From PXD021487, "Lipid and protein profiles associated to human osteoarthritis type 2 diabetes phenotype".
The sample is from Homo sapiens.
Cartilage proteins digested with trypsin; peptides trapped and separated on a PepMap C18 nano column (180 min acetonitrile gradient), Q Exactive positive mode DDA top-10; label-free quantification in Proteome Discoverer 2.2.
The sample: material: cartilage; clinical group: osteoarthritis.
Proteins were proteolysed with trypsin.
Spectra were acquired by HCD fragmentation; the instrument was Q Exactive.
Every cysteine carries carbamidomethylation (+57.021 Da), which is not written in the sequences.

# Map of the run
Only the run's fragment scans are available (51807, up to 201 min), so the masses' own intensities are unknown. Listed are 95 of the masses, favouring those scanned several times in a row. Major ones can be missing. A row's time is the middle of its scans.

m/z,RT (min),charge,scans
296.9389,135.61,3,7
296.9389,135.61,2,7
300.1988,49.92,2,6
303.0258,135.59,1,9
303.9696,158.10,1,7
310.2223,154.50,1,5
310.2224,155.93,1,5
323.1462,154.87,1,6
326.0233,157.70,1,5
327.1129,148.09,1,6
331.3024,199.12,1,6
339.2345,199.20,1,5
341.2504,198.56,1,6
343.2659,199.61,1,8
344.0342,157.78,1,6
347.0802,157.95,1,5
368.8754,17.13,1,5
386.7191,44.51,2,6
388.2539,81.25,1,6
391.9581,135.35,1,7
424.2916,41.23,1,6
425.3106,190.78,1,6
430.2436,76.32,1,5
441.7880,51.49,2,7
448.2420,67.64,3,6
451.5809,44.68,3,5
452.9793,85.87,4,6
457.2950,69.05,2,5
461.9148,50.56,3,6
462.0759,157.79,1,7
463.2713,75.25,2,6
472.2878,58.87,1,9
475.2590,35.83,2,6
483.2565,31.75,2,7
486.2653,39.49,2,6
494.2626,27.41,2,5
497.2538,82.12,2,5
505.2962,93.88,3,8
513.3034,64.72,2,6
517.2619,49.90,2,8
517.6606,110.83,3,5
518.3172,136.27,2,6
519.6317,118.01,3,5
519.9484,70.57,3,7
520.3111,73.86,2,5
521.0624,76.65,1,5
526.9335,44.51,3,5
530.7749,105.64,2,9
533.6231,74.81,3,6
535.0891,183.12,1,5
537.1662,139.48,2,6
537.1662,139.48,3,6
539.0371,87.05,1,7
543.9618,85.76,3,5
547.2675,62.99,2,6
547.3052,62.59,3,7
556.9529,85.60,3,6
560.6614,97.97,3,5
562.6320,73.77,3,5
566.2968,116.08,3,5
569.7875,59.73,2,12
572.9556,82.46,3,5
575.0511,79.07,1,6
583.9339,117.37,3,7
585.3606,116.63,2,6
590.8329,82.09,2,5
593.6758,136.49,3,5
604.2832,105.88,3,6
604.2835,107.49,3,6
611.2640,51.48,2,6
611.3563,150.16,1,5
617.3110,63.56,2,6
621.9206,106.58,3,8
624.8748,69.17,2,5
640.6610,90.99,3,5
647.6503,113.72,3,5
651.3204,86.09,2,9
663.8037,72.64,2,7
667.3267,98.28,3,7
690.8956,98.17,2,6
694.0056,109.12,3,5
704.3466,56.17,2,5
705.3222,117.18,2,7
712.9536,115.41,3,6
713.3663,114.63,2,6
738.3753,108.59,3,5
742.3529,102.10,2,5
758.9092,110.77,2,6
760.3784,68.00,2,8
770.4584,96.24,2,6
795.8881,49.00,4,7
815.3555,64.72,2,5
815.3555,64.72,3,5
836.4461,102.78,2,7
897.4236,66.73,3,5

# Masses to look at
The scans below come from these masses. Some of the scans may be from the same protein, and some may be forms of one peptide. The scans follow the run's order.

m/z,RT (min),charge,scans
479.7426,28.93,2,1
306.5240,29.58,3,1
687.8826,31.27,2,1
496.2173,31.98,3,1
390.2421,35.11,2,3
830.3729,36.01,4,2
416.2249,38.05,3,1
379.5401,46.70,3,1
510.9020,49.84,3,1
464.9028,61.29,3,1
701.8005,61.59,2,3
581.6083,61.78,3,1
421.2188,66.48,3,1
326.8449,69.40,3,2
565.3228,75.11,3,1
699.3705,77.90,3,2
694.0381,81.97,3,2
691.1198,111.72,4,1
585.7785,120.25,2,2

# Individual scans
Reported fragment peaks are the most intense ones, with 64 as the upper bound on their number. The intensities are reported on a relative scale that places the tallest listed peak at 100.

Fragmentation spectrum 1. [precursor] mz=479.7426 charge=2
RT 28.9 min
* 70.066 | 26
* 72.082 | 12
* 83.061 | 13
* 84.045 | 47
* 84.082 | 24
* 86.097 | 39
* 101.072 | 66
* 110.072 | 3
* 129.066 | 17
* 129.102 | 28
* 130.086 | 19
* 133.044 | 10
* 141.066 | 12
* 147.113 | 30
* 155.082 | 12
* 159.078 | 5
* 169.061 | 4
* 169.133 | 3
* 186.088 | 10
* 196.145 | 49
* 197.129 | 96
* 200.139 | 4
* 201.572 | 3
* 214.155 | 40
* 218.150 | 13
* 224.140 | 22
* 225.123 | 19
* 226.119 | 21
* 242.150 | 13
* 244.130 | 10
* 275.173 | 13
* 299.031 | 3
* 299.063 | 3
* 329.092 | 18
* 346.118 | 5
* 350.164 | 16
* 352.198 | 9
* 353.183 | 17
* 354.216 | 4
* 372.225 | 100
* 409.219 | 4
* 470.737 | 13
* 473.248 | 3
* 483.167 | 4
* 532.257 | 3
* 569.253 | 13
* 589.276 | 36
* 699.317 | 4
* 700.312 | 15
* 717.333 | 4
Fragment matches: 147.113 -> y1 +K; 218.150 -> y2 +A; 275.173 -> y3 +G; 372.225 -> y4 +P; 532.257 -> y5 +C; 589.276 -> y6 +G; 717.333 -> y7 +Q; 242.150 -> b2 +QL; 129.102 -> y1-18; 130.086 -> y1-17; 200.139 -> y2-18; 354.216 -> y4-18; 700.312 -> y7-17; 224.140 -> b2-18; 225.123 -> b2-17; 352.198 -> b3-18; 353.183 -> b3-17; 409.219 -> b4-18; 569.253 -> b5-18; 101.072 -> a1; 214.155 -> a2; 470.737 -> parent-18^2; 129.066 -> internal-GA; 155.082 -> internal-PG; 186.088 -> internal-QG; 226.119 -> internal-PGA; 346.118 -> internal-QGC; 70.066 -> immonium P; 84.045 -> immonium Q-17; 84.082 -> immonium K-17; 86.097 -> immonium L/I; 133.044 -> immonium C(cam)
Plausible peptides:
  QLQGCPGAK [confident, 99%]
Protein: SPARC-related modular calcium-binding protein 2 (SMOC2, Q9H3U7)

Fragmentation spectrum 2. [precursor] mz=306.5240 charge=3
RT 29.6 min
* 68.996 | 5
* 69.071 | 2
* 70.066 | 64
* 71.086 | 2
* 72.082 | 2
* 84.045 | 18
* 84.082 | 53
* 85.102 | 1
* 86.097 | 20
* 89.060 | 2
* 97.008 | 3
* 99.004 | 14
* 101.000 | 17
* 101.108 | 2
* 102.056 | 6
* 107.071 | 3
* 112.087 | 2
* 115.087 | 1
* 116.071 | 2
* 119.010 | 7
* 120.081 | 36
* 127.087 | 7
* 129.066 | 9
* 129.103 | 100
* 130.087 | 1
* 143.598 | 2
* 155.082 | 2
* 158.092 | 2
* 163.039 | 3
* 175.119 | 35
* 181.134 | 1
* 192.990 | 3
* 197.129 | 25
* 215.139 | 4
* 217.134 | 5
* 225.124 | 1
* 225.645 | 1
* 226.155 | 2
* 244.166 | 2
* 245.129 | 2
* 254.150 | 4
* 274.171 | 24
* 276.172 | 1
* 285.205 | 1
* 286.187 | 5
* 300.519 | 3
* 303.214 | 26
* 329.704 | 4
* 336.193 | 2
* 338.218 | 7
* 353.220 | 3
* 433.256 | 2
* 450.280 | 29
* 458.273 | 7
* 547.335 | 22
Fragment matches: 175.119 -> y1 +R; 303.214 -> y2 +K; 450.280 -> y3 +F; 225.645 -> y3^2; 547.335 -> y4 +P; 274.171 -> y4^2; 338.218 -> y5^2 +K; 158.092 -> y1-17; 285.205 -> y2-18; 286.187 -> y2-17; 143.598 -> y2-17^2; 433.256 -> y3-17; 217.134 -> y3-17^2; 329.704 -> y5-17^2; 225.124 -> b2-18; 353.220 -> b3-18; 102.056 -> a1; 215.139 -> a2; 300.519 -> parent-18^3; 226.155 -> internal-KP; 245.129 -> internal-PF; 276.172 -> internal-FK; 70.066 -> immonium P; 84.045 -> immonium E-18; 84.082 -> immonium K-17; 86.097 -> immonium L/I; 101.108 -> immonium K; 112.087 -> immonium R-17; 120.081 -> immonium F
Plausible peptides:
  EIKPFKR [confident, 99%]
Protein: SPARC-related modular calcium-binding protein 2 (SMOC2, Q9H3U7)

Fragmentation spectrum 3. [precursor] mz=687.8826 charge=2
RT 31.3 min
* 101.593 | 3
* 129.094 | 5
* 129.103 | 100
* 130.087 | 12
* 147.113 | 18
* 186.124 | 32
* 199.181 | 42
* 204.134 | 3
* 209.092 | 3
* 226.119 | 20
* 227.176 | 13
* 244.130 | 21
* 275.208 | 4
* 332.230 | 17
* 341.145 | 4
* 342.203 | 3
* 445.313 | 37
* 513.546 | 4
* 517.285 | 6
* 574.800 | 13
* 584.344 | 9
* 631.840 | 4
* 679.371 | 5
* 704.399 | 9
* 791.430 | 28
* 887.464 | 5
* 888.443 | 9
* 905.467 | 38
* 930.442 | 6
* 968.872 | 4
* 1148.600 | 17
Fragment matches: 147.113 -> y1 +K; 275.208 -> y2 +K; 332.230 -> y3 +G; 445.313 -> y4 +I; 704.399 -> y7 +SGD; 791.430 -> y8 +S; 905.467 -> y9 +N; 517.285 -> y10^2 +K; 1148.600 -> y11 +D; 574.800 -> y11^2; 227.176 -> b2 +LL; 342.203 -> b3 +D; 584.344 -> b5 +KN; 129.103 -> y1-18; 130.087 -> y1-17; 887.464 -> y9-18; 888.443 -> y9-17; 199.181 -> a2; 679.371 -> parent-17^2; 186.124 -> internal-GK; 244.130 -> internal-DK
Plausible peptides:
  LLDKNSSGDIGKK [confident, 99%]
Protein: SPARC-related modular calcium-binding protein 2 (SMOC2, Q9H3U7)

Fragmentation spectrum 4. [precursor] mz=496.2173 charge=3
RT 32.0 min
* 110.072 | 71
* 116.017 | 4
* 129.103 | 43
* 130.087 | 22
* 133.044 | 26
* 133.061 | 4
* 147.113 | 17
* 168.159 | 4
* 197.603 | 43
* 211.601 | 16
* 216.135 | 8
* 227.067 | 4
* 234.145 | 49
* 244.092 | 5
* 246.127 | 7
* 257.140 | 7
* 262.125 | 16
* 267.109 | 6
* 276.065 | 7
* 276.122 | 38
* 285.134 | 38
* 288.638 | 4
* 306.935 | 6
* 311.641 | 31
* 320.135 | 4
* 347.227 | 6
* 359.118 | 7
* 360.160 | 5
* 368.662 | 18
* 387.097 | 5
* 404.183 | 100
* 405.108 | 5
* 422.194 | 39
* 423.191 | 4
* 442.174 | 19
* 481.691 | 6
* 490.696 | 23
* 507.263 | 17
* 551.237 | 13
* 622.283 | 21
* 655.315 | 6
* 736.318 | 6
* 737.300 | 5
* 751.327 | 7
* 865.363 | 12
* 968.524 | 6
Fragment matches: 147.113 -> y1 +K; 234.145 -> y2 +S; 347.227 -> y3 +I; 507.263 -> y4 +C; 751.327 -> y6 +ED; 285.134 -> b2 +HF; 422.194 -> b3 +H; 211.601 -> b3^2; 551.237 -> b4 +E; 276.122 -> b4^2; 311.641 -> b5^2 +A; 736.318 -> b6 +N; 368.662 -> b6^2; 865.363 -> b7 +E; 490.696 -> b8^2 +D; 129.103 -> y1-18; 130.087 -> y1-17; 216.135 -> y2-18; 404.183 -> b3-18; 481.691 -> b8-18^2; 257.140 -> a2; 244.092 -> internal-NE; 267.109 -> internal-HE; 276.065 -> internal-DC; 359.118 -> internal-NED; 387.097 -> internal-EDC-18; 405.108 -> internal-EDC; 110.072 -> immonium H; 133.044 -> immonium C(cam)
Plausible peptides:
  HFHEANEDCISK [confident, 99%]
Protein: C-type lectin domain family 3 member A (CLEC3A, O75596)

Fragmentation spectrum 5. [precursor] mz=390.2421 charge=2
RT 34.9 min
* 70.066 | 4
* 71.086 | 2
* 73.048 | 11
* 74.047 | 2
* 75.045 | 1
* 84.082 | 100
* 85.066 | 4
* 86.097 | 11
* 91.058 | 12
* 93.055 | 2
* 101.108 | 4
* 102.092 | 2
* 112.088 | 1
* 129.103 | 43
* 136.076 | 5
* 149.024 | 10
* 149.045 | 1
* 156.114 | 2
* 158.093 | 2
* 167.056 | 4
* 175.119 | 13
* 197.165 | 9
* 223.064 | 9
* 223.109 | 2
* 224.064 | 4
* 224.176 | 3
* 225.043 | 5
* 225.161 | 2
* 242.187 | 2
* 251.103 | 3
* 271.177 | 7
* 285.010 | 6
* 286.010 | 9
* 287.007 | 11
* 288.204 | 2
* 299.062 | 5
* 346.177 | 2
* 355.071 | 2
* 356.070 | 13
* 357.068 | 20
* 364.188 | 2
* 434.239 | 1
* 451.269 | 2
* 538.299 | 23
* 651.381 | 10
Fragment matches: 651.381 -> y7; 129.103 -> y1-18; 101.108 -> a1; 70.066 -> immonium P; 84.082 -> immonium K-17
Plausible peptides:
  KAPPAPAK [possible, 60%]
Protein: Cytoplasmic 60S subunit biogenesis factor ZNF622 (ZNF622, Q969S3), if the peptide is right

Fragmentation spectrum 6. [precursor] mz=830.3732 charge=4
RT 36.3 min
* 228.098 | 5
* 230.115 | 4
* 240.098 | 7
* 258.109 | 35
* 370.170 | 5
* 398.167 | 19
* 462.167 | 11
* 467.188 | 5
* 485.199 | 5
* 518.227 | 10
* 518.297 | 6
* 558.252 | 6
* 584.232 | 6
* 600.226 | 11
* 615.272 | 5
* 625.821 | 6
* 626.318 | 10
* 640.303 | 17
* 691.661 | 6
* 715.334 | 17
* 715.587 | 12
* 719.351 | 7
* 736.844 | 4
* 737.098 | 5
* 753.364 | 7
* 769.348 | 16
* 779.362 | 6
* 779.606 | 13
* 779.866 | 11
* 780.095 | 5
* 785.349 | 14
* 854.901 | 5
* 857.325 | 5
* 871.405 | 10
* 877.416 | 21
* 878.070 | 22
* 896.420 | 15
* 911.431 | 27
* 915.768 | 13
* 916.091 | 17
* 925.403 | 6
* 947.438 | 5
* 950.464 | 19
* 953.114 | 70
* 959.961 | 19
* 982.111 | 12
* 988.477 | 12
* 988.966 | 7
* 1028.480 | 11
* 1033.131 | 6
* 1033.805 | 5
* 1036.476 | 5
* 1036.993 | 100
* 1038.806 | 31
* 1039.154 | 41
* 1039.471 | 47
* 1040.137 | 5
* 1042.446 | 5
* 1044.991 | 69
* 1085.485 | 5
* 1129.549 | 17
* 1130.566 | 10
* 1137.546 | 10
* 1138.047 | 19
Fragment matches: none made
Plausible peptides: not identified

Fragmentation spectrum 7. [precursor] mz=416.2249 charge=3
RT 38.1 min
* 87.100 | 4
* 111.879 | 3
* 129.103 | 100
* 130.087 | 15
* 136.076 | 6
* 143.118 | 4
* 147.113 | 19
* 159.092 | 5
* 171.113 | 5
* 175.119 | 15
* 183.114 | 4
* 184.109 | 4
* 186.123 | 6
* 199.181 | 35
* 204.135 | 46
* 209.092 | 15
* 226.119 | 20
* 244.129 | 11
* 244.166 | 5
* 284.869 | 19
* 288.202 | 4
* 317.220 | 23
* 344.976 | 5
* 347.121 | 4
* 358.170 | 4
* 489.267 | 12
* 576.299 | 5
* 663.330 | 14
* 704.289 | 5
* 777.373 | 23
Compared with scan 3, this peptide measures about 128.10 Da lighter. The peaks in common include that scan's y1. Moved by the same mass: that scan's y3 to 204.135 (y2 here), y4 to 317.220 (y3 here), y7 to 576.299 (y6 here), y8 to 663.330 (y7 here), y9 to 777.373 (y8 here).
Fragment matches: 147.113 -> y1 +K; 204.135 -> y2 +G; 317.220 -> y3 +I; 489.267 -> y5 +GD; 576.299 -> y6 +S; 663.330 -> y7 +S; 777.373 -> y8 +N; 129.103 -> y1-18; 130.087 -> y1-17; 186.123 -> y2-18; 199.181 -> a2; 143.118 -> internal-IG-28; 171.113 -> internal-IG; 244.129 -> internal-DK; 347.121 -> internal-SSGD; 358.170 -> internal-DKN
Plausible peptides:
  LLDKNSSGDIGK [confident, 99%]
Protein: SPARC-related modular calcium-binding protein 2 (SMOC2, Q9H3U7)

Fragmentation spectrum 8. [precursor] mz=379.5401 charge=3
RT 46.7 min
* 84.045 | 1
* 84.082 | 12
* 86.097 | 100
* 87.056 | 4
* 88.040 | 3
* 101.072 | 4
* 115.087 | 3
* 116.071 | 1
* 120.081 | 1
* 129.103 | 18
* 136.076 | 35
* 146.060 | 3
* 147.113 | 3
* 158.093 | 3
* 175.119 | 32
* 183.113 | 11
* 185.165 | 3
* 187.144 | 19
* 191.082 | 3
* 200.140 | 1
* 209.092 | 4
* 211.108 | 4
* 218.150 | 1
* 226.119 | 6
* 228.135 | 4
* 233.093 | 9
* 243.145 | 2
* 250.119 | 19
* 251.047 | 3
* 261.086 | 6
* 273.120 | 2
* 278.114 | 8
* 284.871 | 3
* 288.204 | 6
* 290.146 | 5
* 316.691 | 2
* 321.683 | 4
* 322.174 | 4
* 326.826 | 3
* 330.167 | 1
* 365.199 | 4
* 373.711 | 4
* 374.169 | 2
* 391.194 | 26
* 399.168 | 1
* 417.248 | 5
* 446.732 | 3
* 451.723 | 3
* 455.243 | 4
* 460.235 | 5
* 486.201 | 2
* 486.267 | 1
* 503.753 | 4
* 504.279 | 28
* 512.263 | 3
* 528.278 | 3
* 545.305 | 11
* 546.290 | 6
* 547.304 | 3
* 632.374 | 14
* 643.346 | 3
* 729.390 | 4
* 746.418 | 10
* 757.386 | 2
Fragment matches: 175.119 -> y1 +R; 290.146 -> y2 +D; 504.279 -> y4 +LT; 632.374 -> y5 +K; 316.691 -> y5^2; 455.243 -> y7^2 +YN; 512.263 -> y8^2 +N; 228.135 -> b2 +LN; 391.194 -> b3 +Y; 746.418 -> b6 +NKL; 373.711 -> b6^2; 158.093 -> y1-17; 273.120 -> y2-17; 486.267 -> y4-18; 446.732 -> y7-17^2; 503.753 -> y8-17^2; 211.108 -> b2-17; 374.169 -> b3-17; 729.390 -> b6-17; 365.199 -> b6-17^2; 200.140 -> a2; 243.145 -> internal-NK; 250.119 -> internal-NY-28; 278.114 -> internal-NY; 330.167 -> internal-LTD; 84.082 -> immonium K-17; 86.097 -> immonium L/I; 87.056 -> immonium N; 88.040 -> immonium D; 136.076 -> immonium Y
Plausible peptides:
  LNYNKLTDR [confident, 99%]
Protein: Prolargin (PRELP, P51888)

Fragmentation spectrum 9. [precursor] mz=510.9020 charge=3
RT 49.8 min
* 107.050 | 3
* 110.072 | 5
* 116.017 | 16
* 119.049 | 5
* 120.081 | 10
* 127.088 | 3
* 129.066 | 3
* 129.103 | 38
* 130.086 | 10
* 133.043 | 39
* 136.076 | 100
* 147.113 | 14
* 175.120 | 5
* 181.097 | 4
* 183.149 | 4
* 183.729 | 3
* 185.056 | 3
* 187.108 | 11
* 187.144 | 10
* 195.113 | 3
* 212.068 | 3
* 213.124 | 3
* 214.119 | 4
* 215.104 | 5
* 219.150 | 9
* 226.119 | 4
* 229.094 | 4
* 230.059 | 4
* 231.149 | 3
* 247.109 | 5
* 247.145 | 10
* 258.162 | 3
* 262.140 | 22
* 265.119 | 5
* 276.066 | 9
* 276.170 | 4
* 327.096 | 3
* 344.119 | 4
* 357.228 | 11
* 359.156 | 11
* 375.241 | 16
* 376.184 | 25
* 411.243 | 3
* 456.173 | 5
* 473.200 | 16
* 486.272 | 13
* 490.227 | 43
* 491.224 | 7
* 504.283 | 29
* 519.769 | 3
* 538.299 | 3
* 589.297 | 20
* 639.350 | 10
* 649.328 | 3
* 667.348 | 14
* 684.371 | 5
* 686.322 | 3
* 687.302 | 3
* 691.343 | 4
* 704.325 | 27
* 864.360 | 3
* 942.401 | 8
Fragment matches: 147.113 -> y1 +K; 262.140 -> y2 +D; 376.184 -> y3 +N; 490.227 -> y4 +N; 589.297 -> y5 +V; 704.325 -> y6 +D; 864.360 -> y7 +C; 276.170 -> b2 +KF; 375.241 -> b3 +V; 504.283 -> b4 +E; 667.348 -> b5 +Y; 942.401 -> b7 +CD; 129.103 -> y1-18; 130.086 -> y1-17; 359.156 -> y3-17; 473.200 -> y4-17; 687.302 -> y6-17; 258.162 -> b2-18; 357.228 -> b3-18; 486.272 -> b4-18; 639.350 -> a5; 187.108 -> internal-DV-28; 214.119 -> internal-VN; 215.104 -> internal-DV; 219.150 -> internal-FV-28; 229.094 -> internal-NN; 247.145 -> internal-FV; 276.066 -> internal-CD; 344.119 -> internal-NND; 120.081 -> immonium F; 133.043 -> immonium C(cam); 136.076 -> immonium Y
Plausible peptides:
  KFVEYCDVNNDK [confident, 99%]
Protein: SPARC-related modular calcium-binding protein 2 (SMOC2, Q9H3U7)

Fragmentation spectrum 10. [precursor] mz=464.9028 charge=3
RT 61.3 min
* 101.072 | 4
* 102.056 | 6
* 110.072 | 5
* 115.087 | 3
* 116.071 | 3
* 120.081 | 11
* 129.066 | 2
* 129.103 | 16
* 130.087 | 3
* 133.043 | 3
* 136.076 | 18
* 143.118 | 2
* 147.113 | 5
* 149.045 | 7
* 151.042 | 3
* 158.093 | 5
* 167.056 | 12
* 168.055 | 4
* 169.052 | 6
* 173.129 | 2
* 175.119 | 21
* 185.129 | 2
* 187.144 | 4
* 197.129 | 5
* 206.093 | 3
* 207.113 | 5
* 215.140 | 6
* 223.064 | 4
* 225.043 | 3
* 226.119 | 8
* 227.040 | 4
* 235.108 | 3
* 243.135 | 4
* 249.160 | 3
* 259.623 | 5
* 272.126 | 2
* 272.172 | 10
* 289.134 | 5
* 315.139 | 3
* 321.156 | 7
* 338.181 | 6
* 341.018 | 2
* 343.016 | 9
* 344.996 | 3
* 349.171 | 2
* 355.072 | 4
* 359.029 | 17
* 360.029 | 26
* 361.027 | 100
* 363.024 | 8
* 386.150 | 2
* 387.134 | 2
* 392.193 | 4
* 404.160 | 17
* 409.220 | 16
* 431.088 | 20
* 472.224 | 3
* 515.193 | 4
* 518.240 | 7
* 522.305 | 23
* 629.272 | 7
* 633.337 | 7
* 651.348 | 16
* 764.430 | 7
Fragment matches: 175.119 -> y1 +R; 338.181 -> y2 +Y; 409.220 -> y3 +A; 522.305 -> y4 +I; 651.348 -> y5 +E; 764.430 -> y6 +L; 289.134 -> b2 +CK; 404.160 -> b3 +D; 629.272 -> b5 +PQ; 315.139 -> b5^2; 158.093 -> y1-17; 321.156 -> y2-17; 392.193 -> y3-17; 633.337 -> y5-18; 386.150 -> b3-18; 387.134 -> b3-17; 133.043 -> a1; 101.072 -> immonium Q; 102.056 -> immonium E; 136.076 -> immonium Y
Plausible peptides:
  CKDPQLEIAYR [confident, 99%]
Protein: SPARC-related modular calcium-binding protein 2 (SMOC2, Q9H3U7)

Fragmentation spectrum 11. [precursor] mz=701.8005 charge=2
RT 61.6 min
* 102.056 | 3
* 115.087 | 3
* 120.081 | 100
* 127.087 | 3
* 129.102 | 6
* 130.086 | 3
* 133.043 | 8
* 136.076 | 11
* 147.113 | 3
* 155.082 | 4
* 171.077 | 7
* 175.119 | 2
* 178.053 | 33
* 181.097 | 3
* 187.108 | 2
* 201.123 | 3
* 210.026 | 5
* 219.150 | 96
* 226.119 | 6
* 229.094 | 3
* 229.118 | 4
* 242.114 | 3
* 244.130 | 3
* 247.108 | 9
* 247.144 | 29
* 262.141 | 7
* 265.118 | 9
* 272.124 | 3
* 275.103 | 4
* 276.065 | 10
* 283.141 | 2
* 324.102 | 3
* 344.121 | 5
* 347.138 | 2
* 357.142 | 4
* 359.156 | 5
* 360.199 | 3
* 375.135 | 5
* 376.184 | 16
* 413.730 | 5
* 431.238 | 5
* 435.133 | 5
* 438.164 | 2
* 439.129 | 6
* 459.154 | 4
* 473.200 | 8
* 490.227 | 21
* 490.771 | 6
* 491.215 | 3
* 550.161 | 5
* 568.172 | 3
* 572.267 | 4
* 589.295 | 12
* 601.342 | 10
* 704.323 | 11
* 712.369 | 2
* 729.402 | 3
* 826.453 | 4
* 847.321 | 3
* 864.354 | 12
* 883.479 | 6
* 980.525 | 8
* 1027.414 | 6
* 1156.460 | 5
Against scan 9, the neutral mass is about 128.10 Da lighter. Shared peaks include scan 9's y1, y2, y4, y5, y6 and y7. Moved by the same mass: scan 9's b3 to 247.144 (b2 here), b4 to 376.184 (b3 here).
Fragment matches: 147.113 -> y1 +K; 262.141 -> y2 +D; 490.227 -> y4 +NN; 589.295 -> y5 +V; 704.323 -> y6 +D; 864.354 -> y7 +C; 1156.460 -> y9 +EY; 247.144 -> b2 +FV; 376.184 -> b3 +E; 1027.414 -> b8; 129.102 -> y1-18; 130.086 -> y1-17; 244.130 -> y2-18; 359.156 -> y3-17; 473.200 -> y4-17; 572.267 -> y5-17; 847.321 -> y7-17; 219.150 -> a2; 201.123 -> internal-VE-28; 229.094 -> internal-NN; 229.118 -> internal-VE; 276.065 -> internal-CD; 324.102 -> internal-YC; 344.121 -> internal-NND; 375.135 -> internal-CDV; 439.129 -> internal-YCD; 568.172 -> internal-EYCD; 102.056 -> immonium E; 120.081 -> immonium F; 133.043 -> immonium C(cam); 136.076 -> immonium Y
Plausible peptides:
  FVEYCDVNNDK [confident, 99%]
Protein: SPARC-related modular calcium-binding protein 2 (SMOC2, Q9H3U7)

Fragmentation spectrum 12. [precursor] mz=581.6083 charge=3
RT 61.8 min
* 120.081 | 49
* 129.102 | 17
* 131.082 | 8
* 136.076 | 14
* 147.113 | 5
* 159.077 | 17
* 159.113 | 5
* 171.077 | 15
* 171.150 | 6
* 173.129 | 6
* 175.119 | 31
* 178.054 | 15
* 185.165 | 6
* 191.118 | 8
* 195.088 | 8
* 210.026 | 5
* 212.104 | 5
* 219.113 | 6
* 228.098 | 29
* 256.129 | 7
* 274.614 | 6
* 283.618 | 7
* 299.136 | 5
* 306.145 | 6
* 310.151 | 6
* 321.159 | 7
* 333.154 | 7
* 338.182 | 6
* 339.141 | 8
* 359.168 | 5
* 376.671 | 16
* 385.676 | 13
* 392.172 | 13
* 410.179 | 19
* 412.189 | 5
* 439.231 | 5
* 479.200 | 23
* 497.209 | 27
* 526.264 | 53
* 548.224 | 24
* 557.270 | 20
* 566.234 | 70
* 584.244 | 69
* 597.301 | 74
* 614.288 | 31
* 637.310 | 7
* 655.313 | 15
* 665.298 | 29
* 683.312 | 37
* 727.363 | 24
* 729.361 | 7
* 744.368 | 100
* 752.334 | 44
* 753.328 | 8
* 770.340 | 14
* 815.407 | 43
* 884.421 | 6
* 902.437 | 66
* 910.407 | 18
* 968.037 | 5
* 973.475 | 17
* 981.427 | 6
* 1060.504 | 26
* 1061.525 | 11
Fragment matches: 175.119 -> y1 +R; 338.182 -> y2 +Y; 439.231 -> y3 +T; 526.264 -> y4 +S; 597.301 -> y5 +A; 744.368 -> y6 +F; 815.407 -> y7 +A; 902.437 -> y8 +S; 973.475 -> y9 +A; 1060.504 -> y10 +S; 195.088 -> b2 +HG; 339.141 -> b4 +GS; 410.179 -> b5 +A; 497.209 -> b6 +S; 584.244 -> b7 +S; 683.312 -> b8 +V; 770.340 -> b9 +S; 385.676 -> b9^2; 321.159 -> y2-17; 884.421 -> y8-18; 392.172 -> b5-18; 479.200 -> b6-18; 566.234 -> b7-18; 283.618 -> b7-18^2; 665.298 -> b8-18; 333.154 -> b8-18^2; 752.334 -> b9-18; 376.671 -> b9-18^2; 412.189 -> b10-18^2; 910.407 -> b11-18; 655.313 -> a8; 131.082 -> internal-SA-28; 159.077 -> internal-SA; 191.118 -> internal-AF-28; 219.113 -> internal-AF; 306.145 -> internal-SAF; 120.081 -> immonium F; 136.076 -> immonium Y
Plausible peptides:
  HGGSASSVSASAFASTYR [confident, 99%]
Protein: Lysyl oxidase homolog 1 (LOXL1, Q08397)

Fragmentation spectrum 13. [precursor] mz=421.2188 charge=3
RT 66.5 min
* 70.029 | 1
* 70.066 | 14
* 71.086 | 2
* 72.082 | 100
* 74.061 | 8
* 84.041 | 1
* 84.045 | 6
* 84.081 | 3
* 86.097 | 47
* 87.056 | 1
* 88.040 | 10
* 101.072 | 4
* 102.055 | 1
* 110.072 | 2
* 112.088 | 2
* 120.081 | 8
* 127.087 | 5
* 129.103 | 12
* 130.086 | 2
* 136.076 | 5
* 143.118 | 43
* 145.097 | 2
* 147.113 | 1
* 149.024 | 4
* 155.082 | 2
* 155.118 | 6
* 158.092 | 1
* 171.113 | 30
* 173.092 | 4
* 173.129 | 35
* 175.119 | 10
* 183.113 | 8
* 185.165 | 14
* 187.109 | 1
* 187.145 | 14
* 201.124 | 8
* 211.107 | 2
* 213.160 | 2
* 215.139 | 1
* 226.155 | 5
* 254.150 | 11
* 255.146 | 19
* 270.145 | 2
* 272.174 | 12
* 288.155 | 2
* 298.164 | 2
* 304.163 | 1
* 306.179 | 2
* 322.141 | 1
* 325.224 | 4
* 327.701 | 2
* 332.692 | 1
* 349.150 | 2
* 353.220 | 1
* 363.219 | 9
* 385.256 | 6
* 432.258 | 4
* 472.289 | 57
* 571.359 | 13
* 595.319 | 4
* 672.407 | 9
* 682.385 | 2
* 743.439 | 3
Fragment matches: 175.119 -> y1 +R; 304.163 -> y2 +Q(+0.98); 432.258 -> y3 +K; 595.319 -> y4 +Y; 298.164 -> y4^2; 201.124 -> b2 +SL; 158.092 -> y1-17; 183.113 -> b2-18; 173.129 -> a2; 84.081 -> immonium K-17; 86.097 -> immonium L/I; 112.088 -> immonium R-17; 136.076 -> immonium Y
Plausible peptides:
  SLM(+15.99)RYYKQ(+0.98)R [unlikely, 30%]
Protein: Cytoplasmic 60S subunit biogenesis factor ZNF622 (ZNF622, Q969S3), if the peptide is right

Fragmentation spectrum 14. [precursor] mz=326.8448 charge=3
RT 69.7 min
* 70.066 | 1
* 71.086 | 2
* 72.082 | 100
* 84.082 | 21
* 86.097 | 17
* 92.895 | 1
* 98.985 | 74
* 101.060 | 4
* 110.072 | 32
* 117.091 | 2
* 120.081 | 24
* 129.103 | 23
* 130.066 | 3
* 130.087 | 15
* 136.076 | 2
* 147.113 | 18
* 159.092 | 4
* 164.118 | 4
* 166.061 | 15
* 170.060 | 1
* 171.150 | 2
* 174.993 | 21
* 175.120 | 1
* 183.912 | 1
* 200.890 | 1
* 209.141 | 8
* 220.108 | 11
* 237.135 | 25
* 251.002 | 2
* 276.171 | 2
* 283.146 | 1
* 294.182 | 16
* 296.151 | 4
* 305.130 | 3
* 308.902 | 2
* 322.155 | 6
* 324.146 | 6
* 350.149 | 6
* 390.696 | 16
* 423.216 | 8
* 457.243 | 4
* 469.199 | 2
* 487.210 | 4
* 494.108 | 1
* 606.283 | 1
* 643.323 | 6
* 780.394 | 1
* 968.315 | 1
Fragment matches: 147.113 -> y1 +K; 294.182 -> y2 +F; 457.243 -> y3 +Y; 643.323 -> y4 +W; 780.394 -> y5 +H; 390.696 -> y5^2; 129.103 -> y1-18; 130.087 -> y1-17; 276.171 -> y2-18; 171.150 -> a2; 209.141 -> internal-VH-28; 237.135 -> internal-VH; 296.151 -> internal-HW-28; 322.155 -> internal-WY-28; 324.146 -> internal-HW; 350.149 -> internal-WY; 423.216 -> internal-VHW; 487.210 -> internal-HWY; 72.082 -> immonium V; 84.082 -> immonium K-17; 110.072 -> immonium H; 120.081 -> immonium F; 136.076 -> immonium Y; 159.092 -> immonium W
Plausible peptides:
  VVHWYFK [confident, 99%]
Protein: SPARC-related modular calcium-binding protein 2 (SMOC2, Q9H3U7)

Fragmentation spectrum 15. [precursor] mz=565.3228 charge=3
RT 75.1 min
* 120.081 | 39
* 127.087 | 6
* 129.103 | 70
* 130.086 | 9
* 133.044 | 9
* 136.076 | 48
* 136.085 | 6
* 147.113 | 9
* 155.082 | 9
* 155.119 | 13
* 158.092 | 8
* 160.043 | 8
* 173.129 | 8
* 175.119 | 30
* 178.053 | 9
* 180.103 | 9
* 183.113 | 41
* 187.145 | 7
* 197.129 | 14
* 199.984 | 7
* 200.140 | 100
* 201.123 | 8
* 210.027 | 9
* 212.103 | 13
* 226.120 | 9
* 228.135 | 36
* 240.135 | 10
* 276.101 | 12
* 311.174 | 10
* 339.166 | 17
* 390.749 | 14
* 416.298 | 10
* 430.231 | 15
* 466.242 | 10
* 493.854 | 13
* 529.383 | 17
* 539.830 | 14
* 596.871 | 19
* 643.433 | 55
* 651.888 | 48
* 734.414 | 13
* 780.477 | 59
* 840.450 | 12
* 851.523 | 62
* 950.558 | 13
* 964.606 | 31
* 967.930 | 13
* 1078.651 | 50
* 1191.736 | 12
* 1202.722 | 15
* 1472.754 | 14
Fragment matches: 147.113 -> y1 +K; 416.298 -> y3 +LR; 529.383 -> y4 +I; 390.749 -> y6^2 +HN; 851.523 -> y7 +A; 964.606 -> y8 +L; 1078.651 -> y9 +N; 539.830 -> y9^2; 1191.736 -> y10 +L; 228.135 -> b2 +NL; 129.103 -> y1-18; 130.086 -> y1-17; 651.888 -> y11-17^2; 311.174 -> b3-64; 200.140 -> a2; 276.101 -> internal-M(+15.99)Q
Plausible peptides:
  NLM(+15.99)QLNLAHNILRK [confident, 99%]
Protein: Prolargin (PRELP, P51888)

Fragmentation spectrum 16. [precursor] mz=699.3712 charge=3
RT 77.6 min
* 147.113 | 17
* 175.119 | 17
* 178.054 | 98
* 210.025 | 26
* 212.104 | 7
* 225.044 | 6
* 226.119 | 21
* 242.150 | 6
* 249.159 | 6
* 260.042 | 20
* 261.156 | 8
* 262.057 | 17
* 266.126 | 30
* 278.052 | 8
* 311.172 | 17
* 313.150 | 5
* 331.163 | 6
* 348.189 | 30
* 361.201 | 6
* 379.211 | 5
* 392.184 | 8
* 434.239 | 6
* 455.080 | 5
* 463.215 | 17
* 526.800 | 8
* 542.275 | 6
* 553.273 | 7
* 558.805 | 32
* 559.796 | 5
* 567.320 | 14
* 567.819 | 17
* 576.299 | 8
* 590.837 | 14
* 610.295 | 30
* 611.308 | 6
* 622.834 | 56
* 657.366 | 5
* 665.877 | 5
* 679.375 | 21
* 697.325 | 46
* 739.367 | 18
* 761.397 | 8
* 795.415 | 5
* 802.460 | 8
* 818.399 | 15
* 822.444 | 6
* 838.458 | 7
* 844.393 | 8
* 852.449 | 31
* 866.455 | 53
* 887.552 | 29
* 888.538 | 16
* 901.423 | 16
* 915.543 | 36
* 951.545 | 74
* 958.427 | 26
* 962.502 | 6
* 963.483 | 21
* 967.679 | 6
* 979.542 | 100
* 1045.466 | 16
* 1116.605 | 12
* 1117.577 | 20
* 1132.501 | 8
Fragment matches: 147.113 -> y1 +K; 261.156 -> y2 +N; 348.189 -> y3 +S; 463.215 -> y4 +D; 576.299 -> y5 +L; 739.367 -> y6 +Y; 852.449 -> y7 +L; 1117.577 -> y9 +HQ; 795.415 -> b7; 866.455 -> b8 +A; 979.542 -> b9 +I; 1116.605 -> b10 +H; 558.805 -> b10^2; 622.834 -> b11^2 +Q; 679.375 -> b12^2 +L; 331.163 -> y3-17; 963.483 -> y8-17; 802.460 -> b8-64; 915.543 -> b9-64; 838.458 -> a8; 951.545 -> a9; 379.211 -> internal-IHQ; 392.184 -> internal-YLD; 542.275 -> internal-HQLY
Plausible peptides:
  M(+15.99)PPRVPTAIHQLYLDSNK [confident, 98%]
Protein: Prolargin (PRELP, P51888)

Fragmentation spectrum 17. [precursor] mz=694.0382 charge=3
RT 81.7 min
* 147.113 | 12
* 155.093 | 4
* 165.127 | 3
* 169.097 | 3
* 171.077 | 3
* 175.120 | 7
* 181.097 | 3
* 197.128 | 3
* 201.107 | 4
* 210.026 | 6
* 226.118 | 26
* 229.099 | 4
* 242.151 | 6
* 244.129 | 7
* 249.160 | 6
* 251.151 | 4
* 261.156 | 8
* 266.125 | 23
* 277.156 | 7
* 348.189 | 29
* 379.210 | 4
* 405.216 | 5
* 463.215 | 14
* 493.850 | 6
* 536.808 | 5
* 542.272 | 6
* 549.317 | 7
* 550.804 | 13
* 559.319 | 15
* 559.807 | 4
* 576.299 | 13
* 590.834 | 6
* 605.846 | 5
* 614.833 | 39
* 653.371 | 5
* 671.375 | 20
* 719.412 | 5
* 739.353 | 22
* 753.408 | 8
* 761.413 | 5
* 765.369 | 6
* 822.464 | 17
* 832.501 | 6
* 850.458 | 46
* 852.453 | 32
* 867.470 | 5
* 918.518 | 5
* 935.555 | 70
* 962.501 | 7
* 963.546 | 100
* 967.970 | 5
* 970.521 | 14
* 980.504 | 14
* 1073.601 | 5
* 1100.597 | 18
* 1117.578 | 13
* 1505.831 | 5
Relative to scan 16, this peptide measures about 16.00 Da lighter. Shared peaks include that scan's y1, y2, y3, y4, y5, y6, y7 and y9. Shifted by that mass, divided by the ion's charge: scan 16's b8 to 850.458, b9 to 963.546, b10 to 1100.597, b10^2 to 550.804, b11^2 to 614.833.
Fragment matches: 147.113 -> y1 +K; 261.156 -> y2 +N; 348.189 -> y3 +S; 463.215 -> y4 +D; 576.299 -> y5 +L; 739.353 -> y6 +Y; 852.453 -> y7 +L; 980.504 -> y8 +Q; 1117.578 -> y9 +H; 229.099 -> b2 +MP; 850.458 -> b8; 963.546 -> b9 +I; 1100.597 -> b10 +H; 550.804 -> b10^2; 614.833 -> b11^2 +Q; 671.375 -> b12^2 +L; 244.129 -> y2-17; 962.501 -> y8-18; 761.413 -> b7-18; 201.107 -> a2; 822.464 -> a8; 935.555 -> a9; 197.128 -> internal-VP; 242.151 -> internal-QL; 249.160 -> internal-LY-28; 251.151 -> internal-IH; 266.125 -> internal-HQ; 277.156 -> internal-LY; 379.210 -> internal-IHQ; 405.216 -> internal-QLY; 542.272 -> internal-HQLY
Plausible peptides:
  MPPRVPTAIHQLYLDSNK [confident, 99%]
Protein: Prolargin (PRELP, P51888)

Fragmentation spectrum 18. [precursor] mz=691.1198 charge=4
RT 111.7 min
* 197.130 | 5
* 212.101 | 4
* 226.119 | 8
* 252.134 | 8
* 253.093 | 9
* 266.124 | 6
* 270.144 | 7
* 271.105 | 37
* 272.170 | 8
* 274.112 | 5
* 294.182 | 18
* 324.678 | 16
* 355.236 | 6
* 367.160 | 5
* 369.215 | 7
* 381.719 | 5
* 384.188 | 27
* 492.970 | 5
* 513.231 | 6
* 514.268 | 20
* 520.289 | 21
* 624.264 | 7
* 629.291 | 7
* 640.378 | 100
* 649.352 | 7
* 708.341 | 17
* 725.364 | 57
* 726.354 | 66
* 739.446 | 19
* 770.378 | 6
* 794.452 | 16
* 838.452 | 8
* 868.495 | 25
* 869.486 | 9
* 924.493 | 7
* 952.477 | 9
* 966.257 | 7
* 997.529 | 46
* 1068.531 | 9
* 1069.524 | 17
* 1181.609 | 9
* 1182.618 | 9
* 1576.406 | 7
Fragment matches: 294.182 -> y2 +FK; 514.268 -> y4 +GY; 725.364 -> y6 +PN; 838.452 -> y7 +I; 1068.531 -> y9 +ET; 1181.609 -> y10 +I; 197.130 -> b2 +VP; 369.215 -> b4 +TA; 708.341 -> y6-17; 252.134 -> internal-PTA-18; 270.144 -> internal-PTA; 520.289 -> internal-PTAIH; 1182.618 -> y10 iso1
Plausible peptides:
  VPTAIHQLYLDSNKIETIPNGYFK [probable, 90%]
Protein: Prolargin (PRELP, P51888)

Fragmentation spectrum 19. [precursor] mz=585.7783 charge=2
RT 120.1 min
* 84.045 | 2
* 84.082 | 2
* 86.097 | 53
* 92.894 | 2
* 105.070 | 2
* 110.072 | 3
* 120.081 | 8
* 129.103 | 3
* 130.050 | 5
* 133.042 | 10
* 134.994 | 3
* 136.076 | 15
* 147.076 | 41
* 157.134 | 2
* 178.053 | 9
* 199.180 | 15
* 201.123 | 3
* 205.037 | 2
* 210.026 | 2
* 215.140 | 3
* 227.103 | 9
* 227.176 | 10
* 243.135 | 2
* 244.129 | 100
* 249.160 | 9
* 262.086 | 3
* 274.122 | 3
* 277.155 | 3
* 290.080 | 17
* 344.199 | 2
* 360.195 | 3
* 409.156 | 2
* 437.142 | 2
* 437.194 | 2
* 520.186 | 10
Fragment matches: 147.076 -> y1 +Q; 244.129 -> y2 +P; 277.155 -> b2 +YI; 437.194 -> b3 +C; 130.050 -> y1-17; 227.103 -> y2-17; 249.160 -> a2; 215.140 -> internal-TI; 262.086 -> internal-CE-28; 274.122 -> internal-IC; 290.080 -> internal-CE; 84.045 -> immonium E-18; 86.097 -> immonium L/I; 120.081 -> immonium F; 133.042 -> immonium C(cam); 136.076 -> immonium Y
Plausible peptides:
  YICEFTIPQ [probable, 90%]
Protein: C-type lectin domain family 3 member A (CLEC3A, O75596)

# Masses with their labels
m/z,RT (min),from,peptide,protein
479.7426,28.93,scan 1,QLQGCPGAK,SMOC2
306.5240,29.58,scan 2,EIKPFKR,SMOC2
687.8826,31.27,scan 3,LLDKNSSGDIGKK,SMOC2
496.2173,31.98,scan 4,HFHEANEDCISK,CLEC3A
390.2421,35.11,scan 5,KAPPAPAK (uncertain),"ZNF622, if the peptide is right"
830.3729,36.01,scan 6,unknown,-
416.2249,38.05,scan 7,LLDKNSSGDIGK,SMOC2
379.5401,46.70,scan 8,LNYNKLTDR,PRELP
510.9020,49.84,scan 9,KFVEYCDVNNDK,SMOC2
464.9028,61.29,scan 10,CKDPQLEIAYR,SMOC2
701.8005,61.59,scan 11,FVEYCDVNNDK,SMOC2
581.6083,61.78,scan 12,HGGSASSVSASAFASTYR,LOXL1
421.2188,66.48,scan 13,SLM(+15.99)RYYKQ(+0.98)R (only a guess),"ZNF622, if the peptide is right"
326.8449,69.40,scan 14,VVHWYFK,SMOC2
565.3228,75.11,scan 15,NLM(+15.99)QLNLAHNILRK,PRELP
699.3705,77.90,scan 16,M(+15.99)PPRVPTAIHQLYLDSNK,PRELP
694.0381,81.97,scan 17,MPPRVPTAIHQLYLDSNK,PRELP
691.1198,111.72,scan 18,VPTAIHQLYLDSNKIETIPNGYFK,PRELP
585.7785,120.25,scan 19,YICEFTIPQ,CLEC3A

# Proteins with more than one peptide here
- Scans 1, 2, 3, 7, 9, 10, 11 and 14: 8 peptides of SPARC-related modular calcium-binding protein 2 (SMOC2, Q9H3U7). These scans cover residues 71-81, 300-308, 351-377 and 391-402 of its 446 residues.
- Scans 4 and 19: 2 peptides of C-type lectin domain family 3 member A (CLEC3A, O75596). These scans cover residues 87-98 and 189-197 of its 197 residues.
- Scans 8, 15, 16, 17 and 18: 4 peptides of Prolargin (PRELP, P51888). These scans cover residues 222-263 and 273-281 of its 382 residues.